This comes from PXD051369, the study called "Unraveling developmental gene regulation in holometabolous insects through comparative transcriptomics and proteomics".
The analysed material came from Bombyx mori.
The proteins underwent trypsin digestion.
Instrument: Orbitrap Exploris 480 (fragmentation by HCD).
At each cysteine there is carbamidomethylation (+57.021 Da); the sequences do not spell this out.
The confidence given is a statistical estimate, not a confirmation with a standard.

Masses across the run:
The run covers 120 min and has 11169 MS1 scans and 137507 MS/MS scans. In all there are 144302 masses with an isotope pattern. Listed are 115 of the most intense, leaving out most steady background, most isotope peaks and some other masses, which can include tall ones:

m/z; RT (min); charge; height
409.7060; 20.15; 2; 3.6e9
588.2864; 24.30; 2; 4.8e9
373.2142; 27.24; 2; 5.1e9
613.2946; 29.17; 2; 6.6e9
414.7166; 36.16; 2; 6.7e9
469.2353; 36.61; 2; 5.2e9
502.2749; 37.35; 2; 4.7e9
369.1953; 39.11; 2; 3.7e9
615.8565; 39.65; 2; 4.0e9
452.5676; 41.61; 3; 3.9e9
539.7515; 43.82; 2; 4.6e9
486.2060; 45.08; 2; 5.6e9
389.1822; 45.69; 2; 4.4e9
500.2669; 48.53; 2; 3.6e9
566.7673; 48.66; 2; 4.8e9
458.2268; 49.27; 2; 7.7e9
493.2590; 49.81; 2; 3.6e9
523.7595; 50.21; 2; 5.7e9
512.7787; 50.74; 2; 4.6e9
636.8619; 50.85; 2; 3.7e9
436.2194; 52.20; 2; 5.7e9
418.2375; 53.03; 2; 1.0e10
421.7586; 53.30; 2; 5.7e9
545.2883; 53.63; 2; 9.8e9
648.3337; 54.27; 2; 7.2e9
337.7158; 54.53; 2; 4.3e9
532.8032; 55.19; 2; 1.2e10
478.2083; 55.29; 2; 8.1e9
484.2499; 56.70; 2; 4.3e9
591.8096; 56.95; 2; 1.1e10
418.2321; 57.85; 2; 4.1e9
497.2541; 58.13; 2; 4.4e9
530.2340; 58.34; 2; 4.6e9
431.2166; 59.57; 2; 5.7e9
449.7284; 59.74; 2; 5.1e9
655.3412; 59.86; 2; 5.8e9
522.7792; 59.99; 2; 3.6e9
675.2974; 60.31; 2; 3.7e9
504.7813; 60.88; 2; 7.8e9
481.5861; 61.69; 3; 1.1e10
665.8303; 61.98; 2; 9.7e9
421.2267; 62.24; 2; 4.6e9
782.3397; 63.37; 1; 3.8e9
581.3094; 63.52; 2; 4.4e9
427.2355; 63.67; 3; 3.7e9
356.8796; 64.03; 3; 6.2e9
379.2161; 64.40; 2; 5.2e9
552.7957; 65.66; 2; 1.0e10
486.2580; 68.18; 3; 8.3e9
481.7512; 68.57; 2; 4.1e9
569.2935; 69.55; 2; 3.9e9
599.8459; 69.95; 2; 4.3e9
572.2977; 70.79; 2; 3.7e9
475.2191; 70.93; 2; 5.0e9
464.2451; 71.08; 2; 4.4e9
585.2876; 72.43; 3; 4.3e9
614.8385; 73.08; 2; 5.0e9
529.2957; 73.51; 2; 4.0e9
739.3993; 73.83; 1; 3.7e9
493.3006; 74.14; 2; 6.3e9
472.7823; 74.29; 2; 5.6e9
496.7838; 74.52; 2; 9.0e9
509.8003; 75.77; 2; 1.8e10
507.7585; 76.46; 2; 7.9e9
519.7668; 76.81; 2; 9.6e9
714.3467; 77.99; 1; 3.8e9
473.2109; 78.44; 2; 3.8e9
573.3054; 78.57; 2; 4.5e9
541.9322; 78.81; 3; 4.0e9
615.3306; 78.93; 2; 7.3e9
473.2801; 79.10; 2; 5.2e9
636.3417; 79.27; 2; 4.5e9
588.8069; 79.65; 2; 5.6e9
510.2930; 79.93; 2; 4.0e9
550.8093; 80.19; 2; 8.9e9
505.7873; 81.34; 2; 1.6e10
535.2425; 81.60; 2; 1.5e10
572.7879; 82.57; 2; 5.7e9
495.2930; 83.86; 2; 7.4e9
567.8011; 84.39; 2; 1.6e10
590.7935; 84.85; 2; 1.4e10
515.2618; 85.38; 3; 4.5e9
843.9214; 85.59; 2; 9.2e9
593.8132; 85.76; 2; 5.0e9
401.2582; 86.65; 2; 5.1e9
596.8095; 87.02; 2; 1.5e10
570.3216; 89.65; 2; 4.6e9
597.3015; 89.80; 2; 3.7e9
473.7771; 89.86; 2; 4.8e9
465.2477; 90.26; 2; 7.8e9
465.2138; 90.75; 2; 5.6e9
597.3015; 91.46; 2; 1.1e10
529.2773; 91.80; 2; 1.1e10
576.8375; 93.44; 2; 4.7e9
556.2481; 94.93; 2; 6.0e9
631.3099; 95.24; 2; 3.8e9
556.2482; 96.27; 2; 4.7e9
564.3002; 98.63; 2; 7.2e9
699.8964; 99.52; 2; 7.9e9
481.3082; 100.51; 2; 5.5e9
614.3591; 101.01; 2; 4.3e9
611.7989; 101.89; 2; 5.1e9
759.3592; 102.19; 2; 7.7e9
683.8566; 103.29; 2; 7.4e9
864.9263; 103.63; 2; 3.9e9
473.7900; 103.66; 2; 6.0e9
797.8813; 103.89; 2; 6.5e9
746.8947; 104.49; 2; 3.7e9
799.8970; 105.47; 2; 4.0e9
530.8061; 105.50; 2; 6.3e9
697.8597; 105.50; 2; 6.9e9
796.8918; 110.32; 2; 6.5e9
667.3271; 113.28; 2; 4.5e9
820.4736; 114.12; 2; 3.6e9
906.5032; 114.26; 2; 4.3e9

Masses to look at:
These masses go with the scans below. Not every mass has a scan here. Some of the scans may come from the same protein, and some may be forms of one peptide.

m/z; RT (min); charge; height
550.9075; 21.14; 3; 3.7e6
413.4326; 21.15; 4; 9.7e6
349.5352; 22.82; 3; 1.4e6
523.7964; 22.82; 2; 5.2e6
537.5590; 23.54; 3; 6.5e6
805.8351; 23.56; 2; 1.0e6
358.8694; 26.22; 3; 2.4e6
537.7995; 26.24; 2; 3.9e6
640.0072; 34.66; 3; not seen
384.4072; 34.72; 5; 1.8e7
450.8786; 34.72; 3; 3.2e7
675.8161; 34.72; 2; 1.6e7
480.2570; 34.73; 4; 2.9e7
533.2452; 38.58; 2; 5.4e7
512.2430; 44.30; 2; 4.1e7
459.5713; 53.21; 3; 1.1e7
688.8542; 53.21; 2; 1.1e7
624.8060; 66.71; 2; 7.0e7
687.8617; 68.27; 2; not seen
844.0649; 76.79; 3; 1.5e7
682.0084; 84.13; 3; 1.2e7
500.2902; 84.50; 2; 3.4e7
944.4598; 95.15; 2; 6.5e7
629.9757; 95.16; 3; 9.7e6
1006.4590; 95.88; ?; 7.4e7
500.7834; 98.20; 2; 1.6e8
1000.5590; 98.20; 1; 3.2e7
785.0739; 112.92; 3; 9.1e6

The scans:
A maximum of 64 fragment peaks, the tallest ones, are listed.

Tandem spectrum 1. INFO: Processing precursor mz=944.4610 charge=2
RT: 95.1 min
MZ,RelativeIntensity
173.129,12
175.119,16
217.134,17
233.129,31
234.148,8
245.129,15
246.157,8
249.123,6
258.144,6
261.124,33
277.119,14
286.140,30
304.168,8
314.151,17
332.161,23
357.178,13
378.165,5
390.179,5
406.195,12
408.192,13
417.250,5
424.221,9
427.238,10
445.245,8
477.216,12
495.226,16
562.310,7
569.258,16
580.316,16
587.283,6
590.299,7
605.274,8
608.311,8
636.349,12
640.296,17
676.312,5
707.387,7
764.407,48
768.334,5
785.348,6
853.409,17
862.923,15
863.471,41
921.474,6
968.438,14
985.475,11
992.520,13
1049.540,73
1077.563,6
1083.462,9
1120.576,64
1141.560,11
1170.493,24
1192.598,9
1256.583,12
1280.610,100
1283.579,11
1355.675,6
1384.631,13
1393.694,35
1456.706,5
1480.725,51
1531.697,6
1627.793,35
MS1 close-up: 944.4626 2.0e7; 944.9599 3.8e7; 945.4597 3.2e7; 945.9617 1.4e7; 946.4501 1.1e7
Call: YPFSLCAGEVGAGAYVAR
How sure: very strong, 99%
Not ruled out: none found
Explained peaks: 1280.610: y13 | 1049.540: y11 | 1120.576: y12 | 1480.725: y15 | 764.407: y8 | 863.471: y9 | 1393.694: y14 | 1627.793: y16 | 261.124: b2 | 233.129: a2 | 286.140: int(GEV) | 332.161: int(PFS) | 217.134: int(PF-CO) | 314.151: int(PFS-H2O) | 580.316: a5 | 175.119: y1 | 495.226: b4 | 862.923: y17(2+) | 245.129: int(PF) | 357.178: int(AGEV) | 992.520: y10 | 408.192: b3 | 477.216: b4-H2O | 636.349: y6 | 445.245: int(PFSL) | 605.274: int(PFSLC) | 608.311: b5 | 246.157: y2 | 590.299: b5-H2O | 707.387: y7 | 676.312: int(PFSLCA) | 768.334: b6 | 390.179: b3-H2O
Probably co-isolated: GVFETVDGVSIM(+15.99)DVYNK (2+, m/z 944.95): 304.168: b3 | 424.221: y3 | 785.348: y6 | 985.475: y8 | 1141.560: y10 | 1256.583: y11 | 1456.706: y13

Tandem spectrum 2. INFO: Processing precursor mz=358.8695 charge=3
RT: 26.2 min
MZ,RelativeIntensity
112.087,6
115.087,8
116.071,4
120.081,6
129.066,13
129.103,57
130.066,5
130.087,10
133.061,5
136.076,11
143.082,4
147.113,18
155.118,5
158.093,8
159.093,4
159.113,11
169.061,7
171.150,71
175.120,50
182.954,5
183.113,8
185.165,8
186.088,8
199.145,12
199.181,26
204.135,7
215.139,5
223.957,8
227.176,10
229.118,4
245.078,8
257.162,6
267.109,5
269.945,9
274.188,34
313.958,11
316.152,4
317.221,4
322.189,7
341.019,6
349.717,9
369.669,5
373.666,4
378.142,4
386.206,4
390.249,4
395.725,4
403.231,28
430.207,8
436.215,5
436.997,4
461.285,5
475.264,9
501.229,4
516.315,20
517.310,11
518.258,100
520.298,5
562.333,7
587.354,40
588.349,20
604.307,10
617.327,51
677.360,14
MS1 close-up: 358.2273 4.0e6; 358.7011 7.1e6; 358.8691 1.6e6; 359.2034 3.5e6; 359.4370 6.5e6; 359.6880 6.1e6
Call: GQVLDTASKR
How sure: strong, 90%
Not ruled out: none found
Explained peaks: 175.120: y1 | 677.360: y6 | 158.093: a2 | 186.088: b2 | 562.333: y5 | 169.061: b2-NH3 | 112.087: immonium R-NH3 | 257.162: a3 | 461.285: y4 | 390.249: y3 | 395.725: y7(2+)

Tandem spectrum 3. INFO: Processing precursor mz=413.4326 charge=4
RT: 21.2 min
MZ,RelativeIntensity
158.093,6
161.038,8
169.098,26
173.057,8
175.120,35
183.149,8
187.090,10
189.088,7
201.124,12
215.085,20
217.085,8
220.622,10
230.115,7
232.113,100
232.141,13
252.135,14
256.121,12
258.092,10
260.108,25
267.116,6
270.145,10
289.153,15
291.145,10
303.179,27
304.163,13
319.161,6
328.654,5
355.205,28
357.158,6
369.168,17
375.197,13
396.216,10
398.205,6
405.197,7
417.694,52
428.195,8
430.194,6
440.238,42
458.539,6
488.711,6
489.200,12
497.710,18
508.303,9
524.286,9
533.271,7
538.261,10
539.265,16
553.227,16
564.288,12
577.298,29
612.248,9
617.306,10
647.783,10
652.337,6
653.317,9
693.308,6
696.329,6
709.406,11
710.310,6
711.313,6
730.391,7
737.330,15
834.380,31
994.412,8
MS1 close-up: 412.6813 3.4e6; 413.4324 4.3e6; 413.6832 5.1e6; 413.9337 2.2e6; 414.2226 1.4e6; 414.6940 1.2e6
Call: CVPATQCPCHHAGR
How sure: very strong, 99%
Not ruled out: none found
Explained peaks: 232.113: a2 | 417.694: y7(2+) | 440.238: y4 | 175.120: y1 | 834.380: y7 | 577.298: y5 | 303.179: y3 | 169.098: int(PA) | 260.108: b2 | 497.710: y8(2+) | 369.168: y6(2+) | 553.227: y9-NH3(2+) | 737.330: y6 | 289.153: y5(2+) | 252.135: int(PAT-H2O) | 232.141: y2 | 489.200: y8-NH3(2+) | 647.783: y11(2+) | 270.145: int(PAT) | 220.622: y4(2+) | 258.092: int(CP) | 994.412: y8 | 428.195: b4 | 230.115: int(TQ) | 398.205: int(PATQ) | 158.093: y1-NH3 | 357.158: b3

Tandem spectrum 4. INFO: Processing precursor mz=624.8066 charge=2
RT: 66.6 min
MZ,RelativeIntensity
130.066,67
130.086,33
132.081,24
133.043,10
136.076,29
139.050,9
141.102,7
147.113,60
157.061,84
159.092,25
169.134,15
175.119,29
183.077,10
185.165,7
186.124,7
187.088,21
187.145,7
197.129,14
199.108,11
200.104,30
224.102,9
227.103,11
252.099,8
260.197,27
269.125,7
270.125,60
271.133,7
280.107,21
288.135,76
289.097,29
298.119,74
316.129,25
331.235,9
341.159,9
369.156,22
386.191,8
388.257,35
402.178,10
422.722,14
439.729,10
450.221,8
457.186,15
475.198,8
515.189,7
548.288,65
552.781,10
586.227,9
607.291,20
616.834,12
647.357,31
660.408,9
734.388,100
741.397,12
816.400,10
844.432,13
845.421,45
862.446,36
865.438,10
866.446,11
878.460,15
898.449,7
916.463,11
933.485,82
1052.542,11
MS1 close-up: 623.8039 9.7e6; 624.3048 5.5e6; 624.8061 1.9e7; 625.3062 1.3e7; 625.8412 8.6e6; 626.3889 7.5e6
Call: EWAQSVCGALK
How sure: very strong, 99%
Not ruled out: none found
Explained peaks: 734.388: y7 | 933.485: y9 | 288.135: a2 | 298.119: b2-H2O | 548.288: y5 | 147.113: y1 | 845.421: y8-NH3 | 862.446: y8 | 388.257: y4 | 130.086: y1-NH3 | 647.357: y6 | 200.104: int(AQ) | 289.097: int(CGA) | 260.197: y2 | 316.129: b2 | 159.092: immonium W | 369.156: b3-H2O | 422.722: y8-H2O(2+) | 844.432: y8-H2O | 916.463: y9-NH3 | 133.043: immonium C(cam) | 402.178: int(CGAL) | 331.235: y3 | 475.198: int(QSVC)

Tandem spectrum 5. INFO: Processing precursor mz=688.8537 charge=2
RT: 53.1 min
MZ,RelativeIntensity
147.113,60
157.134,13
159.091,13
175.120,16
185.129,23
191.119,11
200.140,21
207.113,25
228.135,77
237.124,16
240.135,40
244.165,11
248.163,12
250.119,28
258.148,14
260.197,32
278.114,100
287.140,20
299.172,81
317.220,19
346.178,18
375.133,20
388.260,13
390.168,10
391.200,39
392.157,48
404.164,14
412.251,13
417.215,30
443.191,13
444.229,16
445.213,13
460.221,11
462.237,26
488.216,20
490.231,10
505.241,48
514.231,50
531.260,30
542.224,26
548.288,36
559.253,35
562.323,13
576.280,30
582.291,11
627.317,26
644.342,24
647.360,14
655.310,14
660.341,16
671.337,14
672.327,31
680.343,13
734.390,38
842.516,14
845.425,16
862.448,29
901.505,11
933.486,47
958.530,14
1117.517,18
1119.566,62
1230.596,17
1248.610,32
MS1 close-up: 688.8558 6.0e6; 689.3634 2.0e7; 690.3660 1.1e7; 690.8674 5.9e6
Relative to scan 4, the neutral mass is about 128.09 Da heavier. Shared peaks include scan 4's y1, y2, y4, y5, y6, y7, y8 and y9. Moved by the same mass: that scan's b2 to 444.229 (b3 here).
Call: KEWAQSVCGALK
How sure: very strong, 99%
Not ruled out: none found
Explained peaks: 1119.566: y10 | 147.113: y1 | 933.486: y9 | 240.135: b2-H2O | 734.390: y7 | 548.288: y5 | 260.197: y2 | 1248.610: y11 | 531.260: y5-NH3 | 862.448: y8 | 1117.517: b10 | 1230.596: b11 | 444.229: b3 | 845.425: y8-NH3 | 258.148: b2 | 647.360: y6 | 404.164: int(SVCG) | 388.260: y4 | 680.343: parent-NH3(2+) | 159.091: immonium W

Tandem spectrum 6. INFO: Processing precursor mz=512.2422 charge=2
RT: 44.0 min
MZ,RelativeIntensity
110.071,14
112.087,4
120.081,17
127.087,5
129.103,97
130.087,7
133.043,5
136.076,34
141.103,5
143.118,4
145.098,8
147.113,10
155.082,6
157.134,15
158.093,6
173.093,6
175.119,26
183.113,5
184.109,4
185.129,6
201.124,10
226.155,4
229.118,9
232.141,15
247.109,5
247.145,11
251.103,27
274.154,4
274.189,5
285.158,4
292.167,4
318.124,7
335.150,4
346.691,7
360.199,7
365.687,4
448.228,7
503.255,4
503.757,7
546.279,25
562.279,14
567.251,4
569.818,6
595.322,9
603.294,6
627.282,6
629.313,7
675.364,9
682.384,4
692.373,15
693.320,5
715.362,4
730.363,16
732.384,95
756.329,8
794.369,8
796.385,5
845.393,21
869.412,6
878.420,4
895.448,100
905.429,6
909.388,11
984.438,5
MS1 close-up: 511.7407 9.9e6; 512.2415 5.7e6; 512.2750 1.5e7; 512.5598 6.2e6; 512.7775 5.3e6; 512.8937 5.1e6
Call: IDTM(+15.99)WQGR via the M+1 peak
How sure: strong, 85%
Not ruled out: none of these (very weak, 15%)
Explained peaks: 175.119: y1 | 546.279: y4 | 845.393: y7-CH4SO | 730.363: y6-CH4SO | 232.141: y2 | 909.388: y7 | 201.124: a2 | 229.118: b2 | 794.369: y6 | 360.199: y3 | 629.313: y5-CH4SO | 158.093: y1-NH3 | 693.320: y5 | 112.087: immonium R-NH3

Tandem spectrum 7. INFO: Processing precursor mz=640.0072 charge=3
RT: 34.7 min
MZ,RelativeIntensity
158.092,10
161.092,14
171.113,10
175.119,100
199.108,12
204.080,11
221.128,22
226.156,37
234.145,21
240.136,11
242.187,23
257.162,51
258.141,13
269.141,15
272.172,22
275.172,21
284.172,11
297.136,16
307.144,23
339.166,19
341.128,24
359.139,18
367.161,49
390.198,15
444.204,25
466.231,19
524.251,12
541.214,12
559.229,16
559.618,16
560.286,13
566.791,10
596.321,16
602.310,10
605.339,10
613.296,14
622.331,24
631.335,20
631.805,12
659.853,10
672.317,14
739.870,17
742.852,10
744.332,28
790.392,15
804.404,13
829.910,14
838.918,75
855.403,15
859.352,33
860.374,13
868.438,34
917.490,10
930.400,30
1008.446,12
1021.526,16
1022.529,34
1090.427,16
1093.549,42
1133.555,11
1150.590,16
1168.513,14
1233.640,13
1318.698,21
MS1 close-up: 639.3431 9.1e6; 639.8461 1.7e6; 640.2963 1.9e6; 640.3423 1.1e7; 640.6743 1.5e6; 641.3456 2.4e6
Call: LKPTCPKPQPVIDHCK
How sure: very strong, 99%
Not ruled out: none found
Explained peaks: 838.918: y14(2+) | 1093.549: y9 | 868.438: y7 | 444.204: y3 | 341.128: int(PTC-H2O) | 307.144: y2 | 242.187: b2 | 1318.698: y11 | 359.139: int(PTC) | 739.870: y12(2+) | 559.618: y14(3+) | 559.229: y4 | 790.392: y13(2+) | 672.317: y5 | 829.910: y14-H2O(2+) | 602.310: y15(3+) | 659.853: y11(2+)

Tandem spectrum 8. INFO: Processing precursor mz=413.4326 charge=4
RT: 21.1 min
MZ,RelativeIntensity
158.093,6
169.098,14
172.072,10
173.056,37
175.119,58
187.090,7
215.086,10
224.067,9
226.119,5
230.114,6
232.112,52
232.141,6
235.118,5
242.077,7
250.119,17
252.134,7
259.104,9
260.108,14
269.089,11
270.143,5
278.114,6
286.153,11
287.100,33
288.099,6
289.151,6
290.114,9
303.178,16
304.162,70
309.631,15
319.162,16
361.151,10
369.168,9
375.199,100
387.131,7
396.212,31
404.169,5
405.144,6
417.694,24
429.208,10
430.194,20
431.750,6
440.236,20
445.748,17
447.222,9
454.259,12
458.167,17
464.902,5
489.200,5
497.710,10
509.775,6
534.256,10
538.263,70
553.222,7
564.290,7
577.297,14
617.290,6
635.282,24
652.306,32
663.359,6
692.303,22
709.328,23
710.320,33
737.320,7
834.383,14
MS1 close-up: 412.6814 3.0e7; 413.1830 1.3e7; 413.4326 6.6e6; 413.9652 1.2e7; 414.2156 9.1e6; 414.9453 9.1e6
Same precursor as scan 3 and at about the same time. The peaks in common include scan 3's y4, y5, y5(2+), y6, y6(2+), y7, y7(2+) and y8(2+).
Call: CVPATQCPCHHAGR
How sure: very strong, 99%
Not ruled out: none found
Explained peaks: 175.119: y1 | 232.112: a2 | 417.694: y7(2+) | 440.236: y4 | 303.178: y3 | 577.297: y5 | 260.108: b2 | 834.383: y7 | 286.153: y3-NH3 | 497.710: y8(2+) | 369.168: y6(2+) | 553.222: y9-NH3(2+) | 737.320: y6 | 252.134: int(PAT-H2O) | 158.093: y1-NH3 | 289.151: y5(2+) | 232.141: y2 | 270.143: int(PAT) | 489.200: y8-NH3(2+)
Probably co-isolated: NSKPHVQVQTSQGDK (4+, m/z 413.97): 319.162: y3 | 447.222: y4 | 534.256: y5 | 564.290: b5 | 663.359: b6

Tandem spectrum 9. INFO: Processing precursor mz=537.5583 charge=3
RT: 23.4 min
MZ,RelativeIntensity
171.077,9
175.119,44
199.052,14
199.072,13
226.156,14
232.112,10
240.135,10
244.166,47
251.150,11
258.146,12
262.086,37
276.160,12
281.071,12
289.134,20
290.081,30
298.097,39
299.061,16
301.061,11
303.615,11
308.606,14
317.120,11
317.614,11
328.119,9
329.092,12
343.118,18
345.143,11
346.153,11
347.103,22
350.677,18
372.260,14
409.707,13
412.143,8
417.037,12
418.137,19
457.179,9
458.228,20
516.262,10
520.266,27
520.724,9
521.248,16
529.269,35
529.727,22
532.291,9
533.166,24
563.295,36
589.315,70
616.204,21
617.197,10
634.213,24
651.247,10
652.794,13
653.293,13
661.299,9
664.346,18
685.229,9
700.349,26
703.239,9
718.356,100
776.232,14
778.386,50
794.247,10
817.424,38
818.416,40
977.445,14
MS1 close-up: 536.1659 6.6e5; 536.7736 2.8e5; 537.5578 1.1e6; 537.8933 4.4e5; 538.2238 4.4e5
Call: CEQDTCVEGCKPK
How sure: very strong, 99%
Not ruled out: none found
Explained peaks: 718.356: y6 | 589.315: y5 | 244.166: y2 | 817.424: y7 | 262.086: a2 | 290.081: b2 | 700.349: y6-H2O | 634.213: b5 | 533.166: b4 | 347.103: int(EGC) | 616.204: b5-H2O | 289.134: int(CK) | 418.137: b3 | 350.677: y6-H2O(2+) | 226.156: y2-H2O | 372.260: y3 | 977.445: y8 | 776.232: b6-H2O | 329.092: int(EGC-H2O) | 345.143: int(QDT) | 346.153: int(GCK) | 794.247: b6 | 661.299: y11(2+) | 532.291: y4

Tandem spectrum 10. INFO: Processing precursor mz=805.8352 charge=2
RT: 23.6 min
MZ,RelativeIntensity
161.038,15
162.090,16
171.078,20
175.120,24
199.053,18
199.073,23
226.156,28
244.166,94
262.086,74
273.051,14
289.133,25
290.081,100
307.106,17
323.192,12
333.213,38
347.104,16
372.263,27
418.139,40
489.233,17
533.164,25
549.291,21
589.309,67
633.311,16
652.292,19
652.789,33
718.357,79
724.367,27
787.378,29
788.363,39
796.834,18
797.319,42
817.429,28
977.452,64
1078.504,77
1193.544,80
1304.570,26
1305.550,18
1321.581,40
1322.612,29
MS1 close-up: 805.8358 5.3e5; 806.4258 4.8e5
Same neutral mass as scan 9, at another charge and at about the same time. Recurring here: that scan's b3, b4, y2, y3, y5, y6, y7 and y8.
Call: CEQDTCVEGCKPK
How sure: very strong, 99%
Not ruled out: none found
Explained peaks: 290.081: b2 | 244.166: y2 | 1193.544: y10 | 718.357: y6 | 1078.504: y9 | 262.086: a2 | 589.309: y5 | 977.452: y8 | 797.319: parent-NH3(2+) | 418.139: b3 | 1321.581: y11 | 652.789: y11-NH3(2+) | 226.156: y2-H2O | 817.429: y7 | 372.263: y3 | 1304.570: y11-NH3 | 533.164: b4 | 289.133: int(CK) | 652.292: y11-H2O(2+) | 796.834: parent-H2O(2+) | 489.233: y8(2+) | 347.104: int(EGC)

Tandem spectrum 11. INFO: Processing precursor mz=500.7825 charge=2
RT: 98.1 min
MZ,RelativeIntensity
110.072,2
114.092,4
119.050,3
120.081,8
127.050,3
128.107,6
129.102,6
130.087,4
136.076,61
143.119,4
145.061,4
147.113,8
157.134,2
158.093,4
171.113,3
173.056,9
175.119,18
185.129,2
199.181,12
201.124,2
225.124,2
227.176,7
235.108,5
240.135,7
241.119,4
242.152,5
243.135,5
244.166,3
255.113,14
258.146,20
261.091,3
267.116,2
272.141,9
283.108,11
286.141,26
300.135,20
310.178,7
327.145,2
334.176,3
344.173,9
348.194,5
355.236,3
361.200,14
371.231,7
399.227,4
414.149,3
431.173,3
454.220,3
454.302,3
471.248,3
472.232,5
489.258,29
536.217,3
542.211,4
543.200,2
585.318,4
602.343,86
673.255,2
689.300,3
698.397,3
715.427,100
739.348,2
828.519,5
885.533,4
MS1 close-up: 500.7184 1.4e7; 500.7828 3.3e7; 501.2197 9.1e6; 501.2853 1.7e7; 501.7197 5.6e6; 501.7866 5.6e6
Call: N(+0.98)GIILQWR
How sure: very strong, 99%
Not ruled out: none found
Explained peaks: 715.427: y5 | 602.343: y4 | 489.258: y3 | 286.141: b3 | 258.146: a3 | 175.119: y1 | 361.200: y2 | 199.181: int(II-CO) | 344.173: y2-NH3 | 173.056: b2 | 227.176: int(II) | 371.231: a4 | 828.519: y6 | 472.232: y3-NH3 | 242.152: int(LQ) | 399.227: b4 | 585.318: y4-NH3 | 145.061: a2 | 885.533: y7 | 143.119: int(GI-CO) | 158.093: y1-NH3 | 698.397: y5-NH3 | 355.236: int(ILQ) | 171.113: int(GI) | 471.248: y3-H2O

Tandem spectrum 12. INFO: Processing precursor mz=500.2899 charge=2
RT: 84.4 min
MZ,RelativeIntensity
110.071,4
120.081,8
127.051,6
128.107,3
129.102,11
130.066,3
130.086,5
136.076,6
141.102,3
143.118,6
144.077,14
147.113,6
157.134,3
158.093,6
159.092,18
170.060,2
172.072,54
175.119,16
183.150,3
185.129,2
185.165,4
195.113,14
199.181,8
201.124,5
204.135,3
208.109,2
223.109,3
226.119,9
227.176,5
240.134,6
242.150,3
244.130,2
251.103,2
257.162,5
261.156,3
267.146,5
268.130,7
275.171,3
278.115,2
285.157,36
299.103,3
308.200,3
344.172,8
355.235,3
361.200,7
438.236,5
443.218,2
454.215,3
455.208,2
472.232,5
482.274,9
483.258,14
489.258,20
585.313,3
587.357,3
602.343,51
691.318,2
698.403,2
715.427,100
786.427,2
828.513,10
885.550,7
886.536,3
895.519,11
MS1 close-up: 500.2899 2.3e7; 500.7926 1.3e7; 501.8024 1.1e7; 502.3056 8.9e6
Relative to scan 11, this peptide measures about 0.99 Da lighter. Shared peaks include scan 11's y1, y2, y3, y4, y5 and y6. Moved by the same mass: that scan's b2 to 172.072, b3 to 285.157.
Call: NGIILQWR
How sure: very strong, 99%
Not ruled out: none found
Explained peaks: 715.427: y5 | 172.072: b2 | 602.343: y4 | 285.157: b3 | 489.258: y3 | 159.092: immonium W | 175.119: y1 | 144.077: a2 | 828.513: y6 | 344.172: y2-NH3 | 199.181: int(II-CO) | 361.200: y2 | 268.130: b3-NH3 | 158.093: y1-NH3 | 267.146: b3-H2O | 227.176: int(II) | 257.162: a3 | 472.232: y3-NH3 | 242.150: int(LQ) | 355.235: int(ILQ) | 585.313: y4-NH3 | 698.403: y5-NH3

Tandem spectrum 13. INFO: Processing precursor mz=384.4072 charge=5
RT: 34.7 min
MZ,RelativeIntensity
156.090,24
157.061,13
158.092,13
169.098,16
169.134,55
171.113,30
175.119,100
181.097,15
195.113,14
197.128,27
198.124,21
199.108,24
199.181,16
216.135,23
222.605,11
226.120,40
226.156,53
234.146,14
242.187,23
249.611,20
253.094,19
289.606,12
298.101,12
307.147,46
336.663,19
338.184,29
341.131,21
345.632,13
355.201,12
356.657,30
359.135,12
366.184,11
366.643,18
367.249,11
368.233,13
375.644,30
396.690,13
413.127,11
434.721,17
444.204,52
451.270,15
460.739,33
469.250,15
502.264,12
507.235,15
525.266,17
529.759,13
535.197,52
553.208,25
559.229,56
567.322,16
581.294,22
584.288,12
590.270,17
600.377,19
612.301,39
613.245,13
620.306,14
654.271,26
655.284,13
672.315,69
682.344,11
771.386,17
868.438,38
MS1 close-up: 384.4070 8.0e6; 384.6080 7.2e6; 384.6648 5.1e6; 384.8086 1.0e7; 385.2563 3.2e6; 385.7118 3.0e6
Same neutral mass as scan 7, in a different charge state and at about the same time. Shared peaks include that scan's b2, y2, y3, y4, y5 and y7.
Call: LKPTCPKPQPVIDHCK
How sure: strong, 90%
Not ruled out: none found
Explained peaks: 672.315: y5 | 559.229: y4 | 444.204: y3 | 307.147: y2 | 868.438: y7 | 242.187: b2 | 336.663: y5(2+) | 434.721: y7(2+) | 771.386: y6 | 451.270: int(PKPQ) | 655.284: y5-NH3 | 584.288: int(PTCPK) | 413.127: int(DHC) | 222.605: y3(2+)

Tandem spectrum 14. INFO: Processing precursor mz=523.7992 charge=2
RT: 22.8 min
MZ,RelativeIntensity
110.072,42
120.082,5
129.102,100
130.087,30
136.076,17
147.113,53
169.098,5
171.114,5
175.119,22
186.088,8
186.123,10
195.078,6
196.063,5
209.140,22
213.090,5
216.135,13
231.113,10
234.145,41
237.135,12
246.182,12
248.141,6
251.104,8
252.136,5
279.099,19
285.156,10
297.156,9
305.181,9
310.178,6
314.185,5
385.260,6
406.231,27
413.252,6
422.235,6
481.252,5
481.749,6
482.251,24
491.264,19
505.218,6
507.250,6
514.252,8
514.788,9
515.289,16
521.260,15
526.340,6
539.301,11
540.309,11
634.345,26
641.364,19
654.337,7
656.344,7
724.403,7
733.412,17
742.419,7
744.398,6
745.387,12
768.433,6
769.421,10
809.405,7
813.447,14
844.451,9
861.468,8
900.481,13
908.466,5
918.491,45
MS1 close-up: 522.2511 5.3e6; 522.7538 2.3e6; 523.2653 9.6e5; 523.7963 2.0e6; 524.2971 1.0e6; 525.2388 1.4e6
Call: KGQVLDTASK
How sure: strong, 90%
Not ruled out: none found
Explained peaks: 129.102: y1-H2O | 147.113: y1 | 918.491: y9 | 234.145: y2 | 130.087: y1-NH3 | 406.231: y4 | 634.345: y6 | 641.364: b6 | 733.412: y7 | 515.289: parent-NH3(2+) | 521.260: y5 | 813.447: b8 | 216.135: y2-H2O | 900.481: b9 | 186.123: b2 | 285.156: int(GQV) | 297.156: b3-NH3 | 514.788: parent-H2O(2+) | 305.181: y3 | 844.451: y8-NH3 | 186.088: int(GQ) | 861.468: y8 | 724.403: b7-H2O | 742.419: b7 | 422.235: y8-H2O(2+) | 385.260: a4 | 413.252: b4 | 526.340: b5 | 314.185: b3 | 169.098: b2-NH3

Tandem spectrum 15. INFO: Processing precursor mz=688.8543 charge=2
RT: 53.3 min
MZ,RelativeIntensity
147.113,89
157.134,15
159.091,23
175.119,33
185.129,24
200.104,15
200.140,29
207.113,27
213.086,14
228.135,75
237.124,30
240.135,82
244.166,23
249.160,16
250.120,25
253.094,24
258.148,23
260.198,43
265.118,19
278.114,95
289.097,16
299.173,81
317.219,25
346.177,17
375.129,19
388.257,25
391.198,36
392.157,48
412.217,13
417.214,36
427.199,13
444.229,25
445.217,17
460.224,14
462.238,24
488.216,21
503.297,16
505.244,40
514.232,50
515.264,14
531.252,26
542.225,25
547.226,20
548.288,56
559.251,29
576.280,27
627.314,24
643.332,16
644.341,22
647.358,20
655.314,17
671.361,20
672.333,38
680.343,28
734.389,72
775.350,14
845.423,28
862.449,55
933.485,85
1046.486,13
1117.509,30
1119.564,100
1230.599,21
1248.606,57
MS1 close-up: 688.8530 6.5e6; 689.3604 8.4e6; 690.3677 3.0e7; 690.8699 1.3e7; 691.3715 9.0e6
Same precursor as scan 5 and at about the same time. Recurring here: scan 5's y4, y5, y6, y7, y8, y9, y10 and y11.
Call: KEWAQSVCGALK
How sure: very strong, 99%
Not ruled out: none found
Explained peaks: 1119.564: y10 | 147.113: y1 | 933.485: y9 | 240.135: b2-H2O | 734.389: y7 | 1248.606: y11 | 548.288: y5 | 862.449: y8 | 260.198: y2 | 1117.509: b10 | 845.423: y8-NH3 | 680.343: parent-NH3(2+) | 388.257: y4 | 444.229: b3 | 185.129: int(AL) | 258.148: b2 | 159.091: immonium W | 1230.599: b11 | 647.358: y6 | 289.097: int(CGA) | 157.134: int(AL-CO) | 200.104: int(AQ) | 515.264: b4 | 1046.486: b9 | 427.199: b3-NH3

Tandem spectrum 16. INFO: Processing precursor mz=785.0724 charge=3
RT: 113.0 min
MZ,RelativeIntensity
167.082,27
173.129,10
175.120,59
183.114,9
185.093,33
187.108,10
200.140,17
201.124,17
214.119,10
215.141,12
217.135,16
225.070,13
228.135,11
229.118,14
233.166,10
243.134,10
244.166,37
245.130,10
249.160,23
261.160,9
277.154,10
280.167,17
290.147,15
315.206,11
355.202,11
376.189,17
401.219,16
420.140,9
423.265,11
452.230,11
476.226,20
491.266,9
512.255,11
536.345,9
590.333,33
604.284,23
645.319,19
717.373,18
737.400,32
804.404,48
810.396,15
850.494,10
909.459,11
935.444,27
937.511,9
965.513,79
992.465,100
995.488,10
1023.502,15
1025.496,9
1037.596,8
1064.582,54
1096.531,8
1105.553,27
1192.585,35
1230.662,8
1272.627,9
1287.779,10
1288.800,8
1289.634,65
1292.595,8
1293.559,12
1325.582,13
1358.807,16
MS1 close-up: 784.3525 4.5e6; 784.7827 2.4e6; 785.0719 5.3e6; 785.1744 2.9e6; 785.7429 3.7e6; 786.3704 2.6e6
Call: KAGAYVFLDVPSLGMSLQWDR
How sure: very strong, 99%
Not ruled out: none found
Explained peaks: 992.465: y8 | 965.513: b9 | 1289.634: y11 | 175.120: y1 | 1064.582: b10 | 804.404: y6 | 1192.585: y10 | 185.093: int(PS) | 590.333: b6 | 737.400: b7 | 1105.553: y9 | 935.444: y7 | 167.082: int(PS-H2O) | 604.284: y4 | 476.226: y3 | 645.319: y11(2+) | 717.373: y5 | 201.124: int(SL) | 376.189: int(FLD) | 200.140: b2 | 290.147: y2 | 229.118: int(LD) | 173.129: int(SL-CO) | 850.494: b8 | 233.166: int(FL-CO) | 261.160: int(FL) | 491.266: b5 | 183.114: b2-NH3 | 1230.662: b12-H2O

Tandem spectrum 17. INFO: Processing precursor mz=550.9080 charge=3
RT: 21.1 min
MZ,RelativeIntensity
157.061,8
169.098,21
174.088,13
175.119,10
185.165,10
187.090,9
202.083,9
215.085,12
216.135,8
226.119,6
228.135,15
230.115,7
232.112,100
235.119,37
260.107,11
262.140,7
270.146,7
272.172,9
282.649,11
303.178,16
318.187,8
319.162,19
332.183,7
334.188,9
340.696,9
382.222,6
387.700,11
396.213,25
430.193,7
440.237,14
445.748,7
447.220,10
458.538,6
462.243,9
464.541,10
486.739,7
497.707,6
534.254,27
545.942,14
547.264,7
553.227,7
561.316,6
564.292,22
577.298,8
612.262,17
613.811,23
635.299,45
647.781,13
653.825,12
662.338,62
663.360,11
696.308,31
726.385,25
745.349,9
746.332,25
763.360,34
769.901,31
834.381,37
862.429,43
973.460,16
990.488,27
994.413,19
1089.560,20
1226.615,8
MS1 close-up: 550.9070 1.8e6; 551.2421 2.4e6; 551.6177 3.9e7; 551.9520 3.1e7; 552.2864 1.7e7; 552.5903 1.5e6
Same neutral mass as scan 3, at another charge and at about the same time. Recurring here: that scan's y1, y3, y4, y5, y7, y8, y8(2+) and y11(2+).
Call: CVPATQCPCHHAGR
How sure: very strong, 99%
Not ruled out: none found
Explained peaks: 232.112: a2 | 834.381: y7 | 696.308: y12(2+) | 994.413: y8 | 612.262: y10(2+) | 303.178: y3 | 440.237: y4 | 647.781: y11(2+) | 260.107: b2 | 464.541: y12(3+) | 175.119: y1 | 577.298: y5 | 553.227: y9-NH3(2+) | 270.146: int(PAT) | 497.707: y8(2+)
Probably co-isolated: NSKPHVQVQTSQGDK (3+, m/z 551.62): 202.083: b2 | 262.140: y2 | 319.162: y3 | 447.220: y4 | 534.254: y5 | 564.292: b5 | 635.299: y6 | 663.360: b6 | 763.360: y7 | 862.429: y8 | 990.488: y9 | 1089.560: y10 | 1226.615: y11

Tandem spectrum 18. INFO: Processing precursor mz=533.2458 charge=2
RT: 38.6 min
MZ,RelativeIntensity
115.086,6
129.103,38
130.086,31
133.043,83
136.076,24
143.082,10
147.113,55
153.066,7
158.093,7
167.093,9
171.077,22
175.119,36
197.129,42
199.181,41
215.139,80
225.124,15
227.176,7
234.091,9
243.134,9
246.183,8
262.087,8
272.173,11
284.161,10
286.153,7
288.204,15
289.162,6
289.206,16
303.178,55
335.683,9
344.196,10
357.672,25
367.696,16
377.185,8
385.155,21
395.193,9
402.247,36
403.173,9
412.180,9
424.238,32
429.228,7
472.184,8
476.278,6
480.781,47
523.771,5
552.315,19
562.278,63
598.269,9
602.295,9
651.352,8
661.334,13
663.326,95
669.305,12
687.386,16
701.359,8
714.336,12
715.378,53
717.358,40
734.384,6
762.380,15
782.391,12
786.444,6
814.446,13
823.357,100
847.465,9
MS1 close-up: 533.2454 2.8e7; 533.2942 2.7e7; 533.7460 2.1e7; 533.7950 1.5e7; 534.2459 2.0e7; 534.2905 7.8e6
Call: ELCTCVGAR
How sure: very strong, 99%
Not ruled out: none found
Explained peaks: 823.357: y7 | 663.326: y6 | 133.043: immonium C(cam) | 215.139: a2 | 562.278: y5 | 303.178: y3 | 175.119: y1 | 402.247: y4 | 385.155: b3-H2O | 225.124: b2-H2O | 412.180: y7(2+) | 243.134: b2 | 158.093: y1-NH3 | 286.153: y3-NH3

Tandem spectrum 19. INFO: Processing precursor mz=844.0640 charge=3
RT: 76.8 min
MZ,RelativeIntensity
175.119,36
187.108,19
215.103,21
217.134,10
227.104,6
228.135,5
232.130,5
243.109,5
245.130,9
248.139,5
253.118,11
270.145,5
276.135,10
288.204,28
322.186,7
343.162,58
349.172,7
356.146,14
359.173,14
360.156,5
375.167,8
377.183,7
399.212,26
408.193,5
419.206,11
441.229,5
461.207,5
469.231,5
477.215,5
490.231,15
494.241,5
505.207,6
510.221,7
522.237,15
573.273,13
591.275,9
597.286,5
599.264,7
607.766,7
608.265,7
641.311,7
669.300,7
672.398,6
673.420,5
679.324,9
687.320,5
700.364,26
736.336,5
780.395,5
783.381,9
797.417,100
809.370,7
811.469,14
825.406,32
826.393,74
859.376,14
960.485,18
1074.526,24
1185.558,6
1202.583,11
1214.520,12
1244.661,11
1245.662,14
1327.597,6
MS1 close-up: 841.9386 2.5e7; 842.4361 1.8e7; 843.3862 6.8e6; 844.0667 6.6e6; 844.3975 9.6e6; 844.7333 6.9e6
Call: WDCKPATPEEIQNYPPAEDLR via the M+1 peak
How sure: strong, 90%
Not ruled out: none found
Explained peaks: 797.417: y7 | 175.119: y1 | 288.204: y2 | 399.212: y7(2+) | 700.364: y6 | 1074.526: y9 | 960.485: y8 | 356.146: int(PEE) | 859.376: b7 | 1214.520: b10 | 1202.583: y10 | 375.167: int(NYP) | 608.265: b10(2+) 13C | 510.221: int(PPAED) | 607.766: b10(2+) | 1185.558: y10-NH3 | 1327.597: b11 | 780.395: y7-NH3 | 270.145: int(PAT) | 469.231: int(PEEI) | 597.286: int(PEEIQ)

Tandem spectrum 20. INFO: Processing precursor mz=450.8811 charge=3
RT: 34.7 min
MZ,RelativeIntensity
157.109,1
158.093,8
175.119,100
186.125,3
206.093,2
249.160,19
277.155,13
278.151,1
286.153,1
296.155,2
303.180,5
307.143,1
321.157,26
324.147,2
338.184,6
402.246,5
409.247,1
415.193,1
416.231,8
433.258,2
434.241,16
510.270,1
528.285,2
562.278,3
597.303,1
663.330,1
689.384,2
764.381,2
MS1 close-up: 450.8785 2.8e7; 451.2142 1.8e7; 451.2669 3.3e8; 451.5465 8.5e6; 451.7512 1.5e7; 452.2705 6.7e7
Against scan 18, this peptide measures about 285.14 Da heavier. Shared peaks include that scan's y1, y3, y4, y5 and y6. Shifted by that mass: that scan's b2 to 528.285 (b4 here).
Call: ERELCTCVGAR
How sure: very strong, 99%
Not ruled out: none found
Explained peaks: 175.119: y1 | 158.093: y1-NH3 | 303.180: y3 | 402.246: y4 | 562.278: y5 | 528.285: b4 | 663.330: y6 | 415.193: b3 | 157.109: y1-H2O | 510.270: b4-H2O | 286.153: b2

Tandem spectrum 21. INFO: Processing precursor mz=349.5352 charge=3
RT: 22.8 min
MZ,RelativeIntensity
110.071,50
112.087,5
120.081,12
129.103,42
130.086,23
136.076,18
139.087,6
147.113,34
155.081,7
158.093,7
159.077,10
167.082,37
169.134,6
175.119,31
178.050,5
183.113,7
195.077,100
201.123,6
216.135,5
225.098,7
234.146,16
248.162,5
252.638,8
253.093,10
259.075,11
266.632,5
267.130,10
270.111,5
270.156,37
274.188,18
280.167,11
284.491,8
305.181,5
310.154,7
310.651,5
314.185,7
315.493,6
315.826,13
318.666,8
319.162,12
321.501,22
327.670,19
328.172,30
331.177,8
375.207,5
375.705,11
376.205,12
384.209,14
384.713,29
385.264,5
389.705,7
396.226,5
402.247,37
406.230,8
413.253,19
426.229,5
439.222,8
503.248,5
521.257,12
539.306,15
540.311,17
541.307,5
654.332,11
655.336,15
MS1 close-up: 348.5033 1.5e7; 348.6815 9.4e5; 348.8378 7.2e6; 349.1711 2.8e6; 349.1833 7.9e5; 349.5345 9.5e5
Same neutral mass as scan 14, at another charge and at about the same time. The peaks in common include scan 14's b3, b4, y1, y2, y3, y4 and y5.
Call: KGQVLDTASK
How sure: strong, 90%
Not ruled out: none found
Explained peaks: 129.103: y1-H2O | 147.113: y1 | 130.086: y1-NH3 | 413.253: b4 | 234.146: y2 | 521.257: y5 | 406.230: y4 | 314.185: b3 | 305.181: y3 | 396.226: b4-NH3 | 503.248: y5-H2O | 216.135: y2-H2O

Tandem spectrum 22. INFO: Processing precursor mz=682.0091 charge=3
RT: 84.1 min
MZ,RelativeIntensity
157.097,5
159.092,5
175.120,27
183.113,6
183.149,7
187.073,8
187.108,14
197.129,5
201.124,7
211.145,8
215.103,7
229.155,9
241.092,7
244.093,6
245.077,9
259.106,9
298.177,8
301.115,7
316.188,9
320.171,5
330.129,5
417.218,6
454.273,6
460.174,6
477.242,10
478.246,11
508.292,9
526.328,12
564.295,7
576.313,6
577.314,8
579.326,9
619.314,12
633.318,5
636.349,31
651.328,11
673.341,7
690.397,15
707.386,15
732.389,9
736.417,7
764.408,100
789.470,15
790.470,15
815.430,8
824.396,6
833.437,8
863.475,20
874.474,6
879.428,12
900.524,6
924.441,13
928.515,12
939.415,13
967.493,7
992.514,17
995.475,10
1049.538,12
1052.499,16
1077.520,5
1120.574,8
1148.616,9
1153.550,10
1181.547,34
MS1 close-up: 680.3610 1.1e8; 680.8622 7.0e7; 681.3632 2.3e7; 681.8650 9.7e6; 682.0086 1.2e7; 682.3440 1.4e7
Compared with scan 1, this peptide measures about 156.10 Da heavier. Shared peaks include that scan's y1, y6, y7, y9, y10, y11 and y12. Moved by the same mass: that scan's b3 to 564.295 (b4 here), b4 to 651.328 (b5 here), b5 to 764.408 (b6 here), b6 to 924.441 (b7 here).
Call: RYPFSLCAGEVGAGAYVAR
How sure: very strong, 99%
Not ruled out: none found
Explained peaks: 764.408: b6 | 1181.547: b10 | 636.349: y6 | 175.120: y1 | 863.475: y9 | 992.514: y10 | 1052.499: b9 | 707.386: y7 | 924.441: b7 | 1049.538: y11 | 619.314: y6-NH3 | 651.328: b5 | 1153.550: a10 | 995.475: b8 | 508.292: y4 | 579.326: y5 | 187.073: int(GE) | 1120.574: y12 | 736.417: a6 | 564.295: b4 | 201.124: int(SL) | 183.113: int(SL-H2O) | 633.318: b5-H2O | 320.171: b2 | 157.097: int(VG)

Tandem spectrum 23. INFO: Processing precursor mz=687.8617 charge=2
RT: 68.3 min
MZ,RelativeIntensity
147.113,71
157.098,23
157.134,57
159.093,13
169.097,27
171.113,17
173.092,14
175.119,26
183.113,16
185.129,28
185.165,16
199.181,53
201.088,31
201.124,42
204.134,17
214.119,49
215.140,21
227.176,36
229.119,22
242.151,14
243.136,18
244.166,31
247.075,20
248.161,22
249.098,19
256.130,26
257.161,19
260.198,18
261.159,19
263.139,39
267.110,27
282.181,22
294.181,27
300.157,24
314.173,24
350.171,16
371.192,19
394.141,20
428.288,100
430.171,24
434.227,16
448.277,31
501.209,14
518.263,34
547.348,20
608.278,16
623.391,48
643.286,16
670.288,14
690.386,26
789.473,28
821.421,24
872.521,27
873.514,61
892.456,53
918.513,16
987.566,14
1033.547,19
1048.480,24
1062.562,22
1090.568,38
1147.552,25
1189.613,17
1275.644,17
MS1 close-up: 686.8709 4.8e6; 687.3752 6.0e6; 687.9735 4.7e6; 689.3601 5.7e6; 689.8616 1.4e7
Call: VGGAGN(+0.98)EEIVSLTK
How sure: very strong, 99%
Not ruled out: none found
Explained peaks: 147.113: y1 | 214.119: b3 | 1090.568: y10 | 448.277: y4 | 789.473: y7 | 157.098: b2 | 248.161: y2 | 547.348: y5 | 1033.547: y9 | 1275.644: y13 | 918.513: y8

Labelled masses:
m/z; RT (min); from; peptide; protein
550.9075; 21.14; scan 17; CVPATQCPCHHAGR; Hemocytin (P98092)
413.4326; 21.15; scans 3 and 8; CVPATQCPCHHAGR; Hemocytin (P98092)
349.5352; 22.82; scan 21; KGQVLDTASK; Hemocytin (P98092)
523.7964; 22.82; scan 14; KGQVLDTASK; Hemocytin (P98092)
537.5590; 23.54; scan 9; CEQDTCVEGCKPK; Hemocytin (P98092)
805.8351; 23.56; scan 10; CEQDTCVEGCKPK; Hemocytin (P98092)
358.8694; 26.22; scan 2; GQVLDTASKR; Hemocytin (P98092)
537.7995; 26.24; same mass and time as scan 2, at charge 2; GQVLDTASKR; Hemocytin (P98092)
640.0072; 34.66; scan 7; LKPTCPKPQPVIDHCK; Hemocytin (P98092)
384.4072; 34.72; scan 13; LKPTCPKPQPVIDHCK; Hemocytin (P98092)
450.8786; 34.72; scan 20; ERELCTCVGAR; Hemocytin (P98092)
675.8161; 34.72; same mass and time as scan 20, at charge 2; ERELCTCVGAR; Hemocytin (P98092)
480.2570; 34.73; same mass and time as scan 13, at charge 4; LKPTCPKPQPVIDHCK; Hemocytin (P98092)
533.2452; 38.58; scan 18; ELCTCVGAR; Hemocytin (P98092)
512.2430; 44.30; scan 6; IDTM(+15.99)WQGR via the M+1 peak; Hemocytin (P98092)
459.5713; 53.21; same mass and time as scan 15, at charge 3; KEWAQSVCGALK; Hemocytin (P98092)
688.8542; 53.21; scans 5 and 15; KEWAQSVCGALK; Hemocytin (P98092)
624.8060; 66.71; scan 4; EWAQSVCGALK; Hemocytin (P98092)
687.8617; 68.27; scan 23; VGGAGN(+0.98)EEIVSLTK; Hemocytin (P98092)
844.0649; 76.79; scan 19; WDCKPATPEEIQNYPPAEDLR via the M+1 peak; Hemocytin (P98092)
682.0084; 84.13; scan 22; RYPFSLCAGEVGAGAYVAR; Hemocytin (P98092)
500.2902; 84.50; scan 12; NGIILQWR; Hemocytin (P98092)
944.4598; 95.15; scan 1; YPFSLCAGEVGAGAYVAR; Hemocytin (P98092)
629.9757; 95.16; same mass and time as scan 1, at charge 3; YPFSLCAGEVGAGAYVAR; Hemocytin (P98092)
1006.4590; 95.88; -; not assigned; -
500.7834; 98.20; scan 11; N(+0.98)GIILQWR; Hemocytin (P98092)
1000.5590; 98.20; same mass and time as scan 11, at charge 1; N(+0.98)GIILQWR; Hemocytin (P98092)
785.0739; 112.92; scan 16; KAGAYVFLDVPSLGMSLQWDR; Hemocytin (P98092)

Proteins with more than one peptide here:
- Scans 1, 2, 3, 4, 5, 6, 7, 8, 9, 10, 11, 12, 13, 14, 15, 16, 17, 18, 19, 20, 21, 22 and 23: 16 peptides of Hemocytin (P98092). These scans cover residues 23-30, 118-149, 192-216, 310-323, 340-360, 368-375, 413-428, 434-464 and 541-553 of its 3133 residues.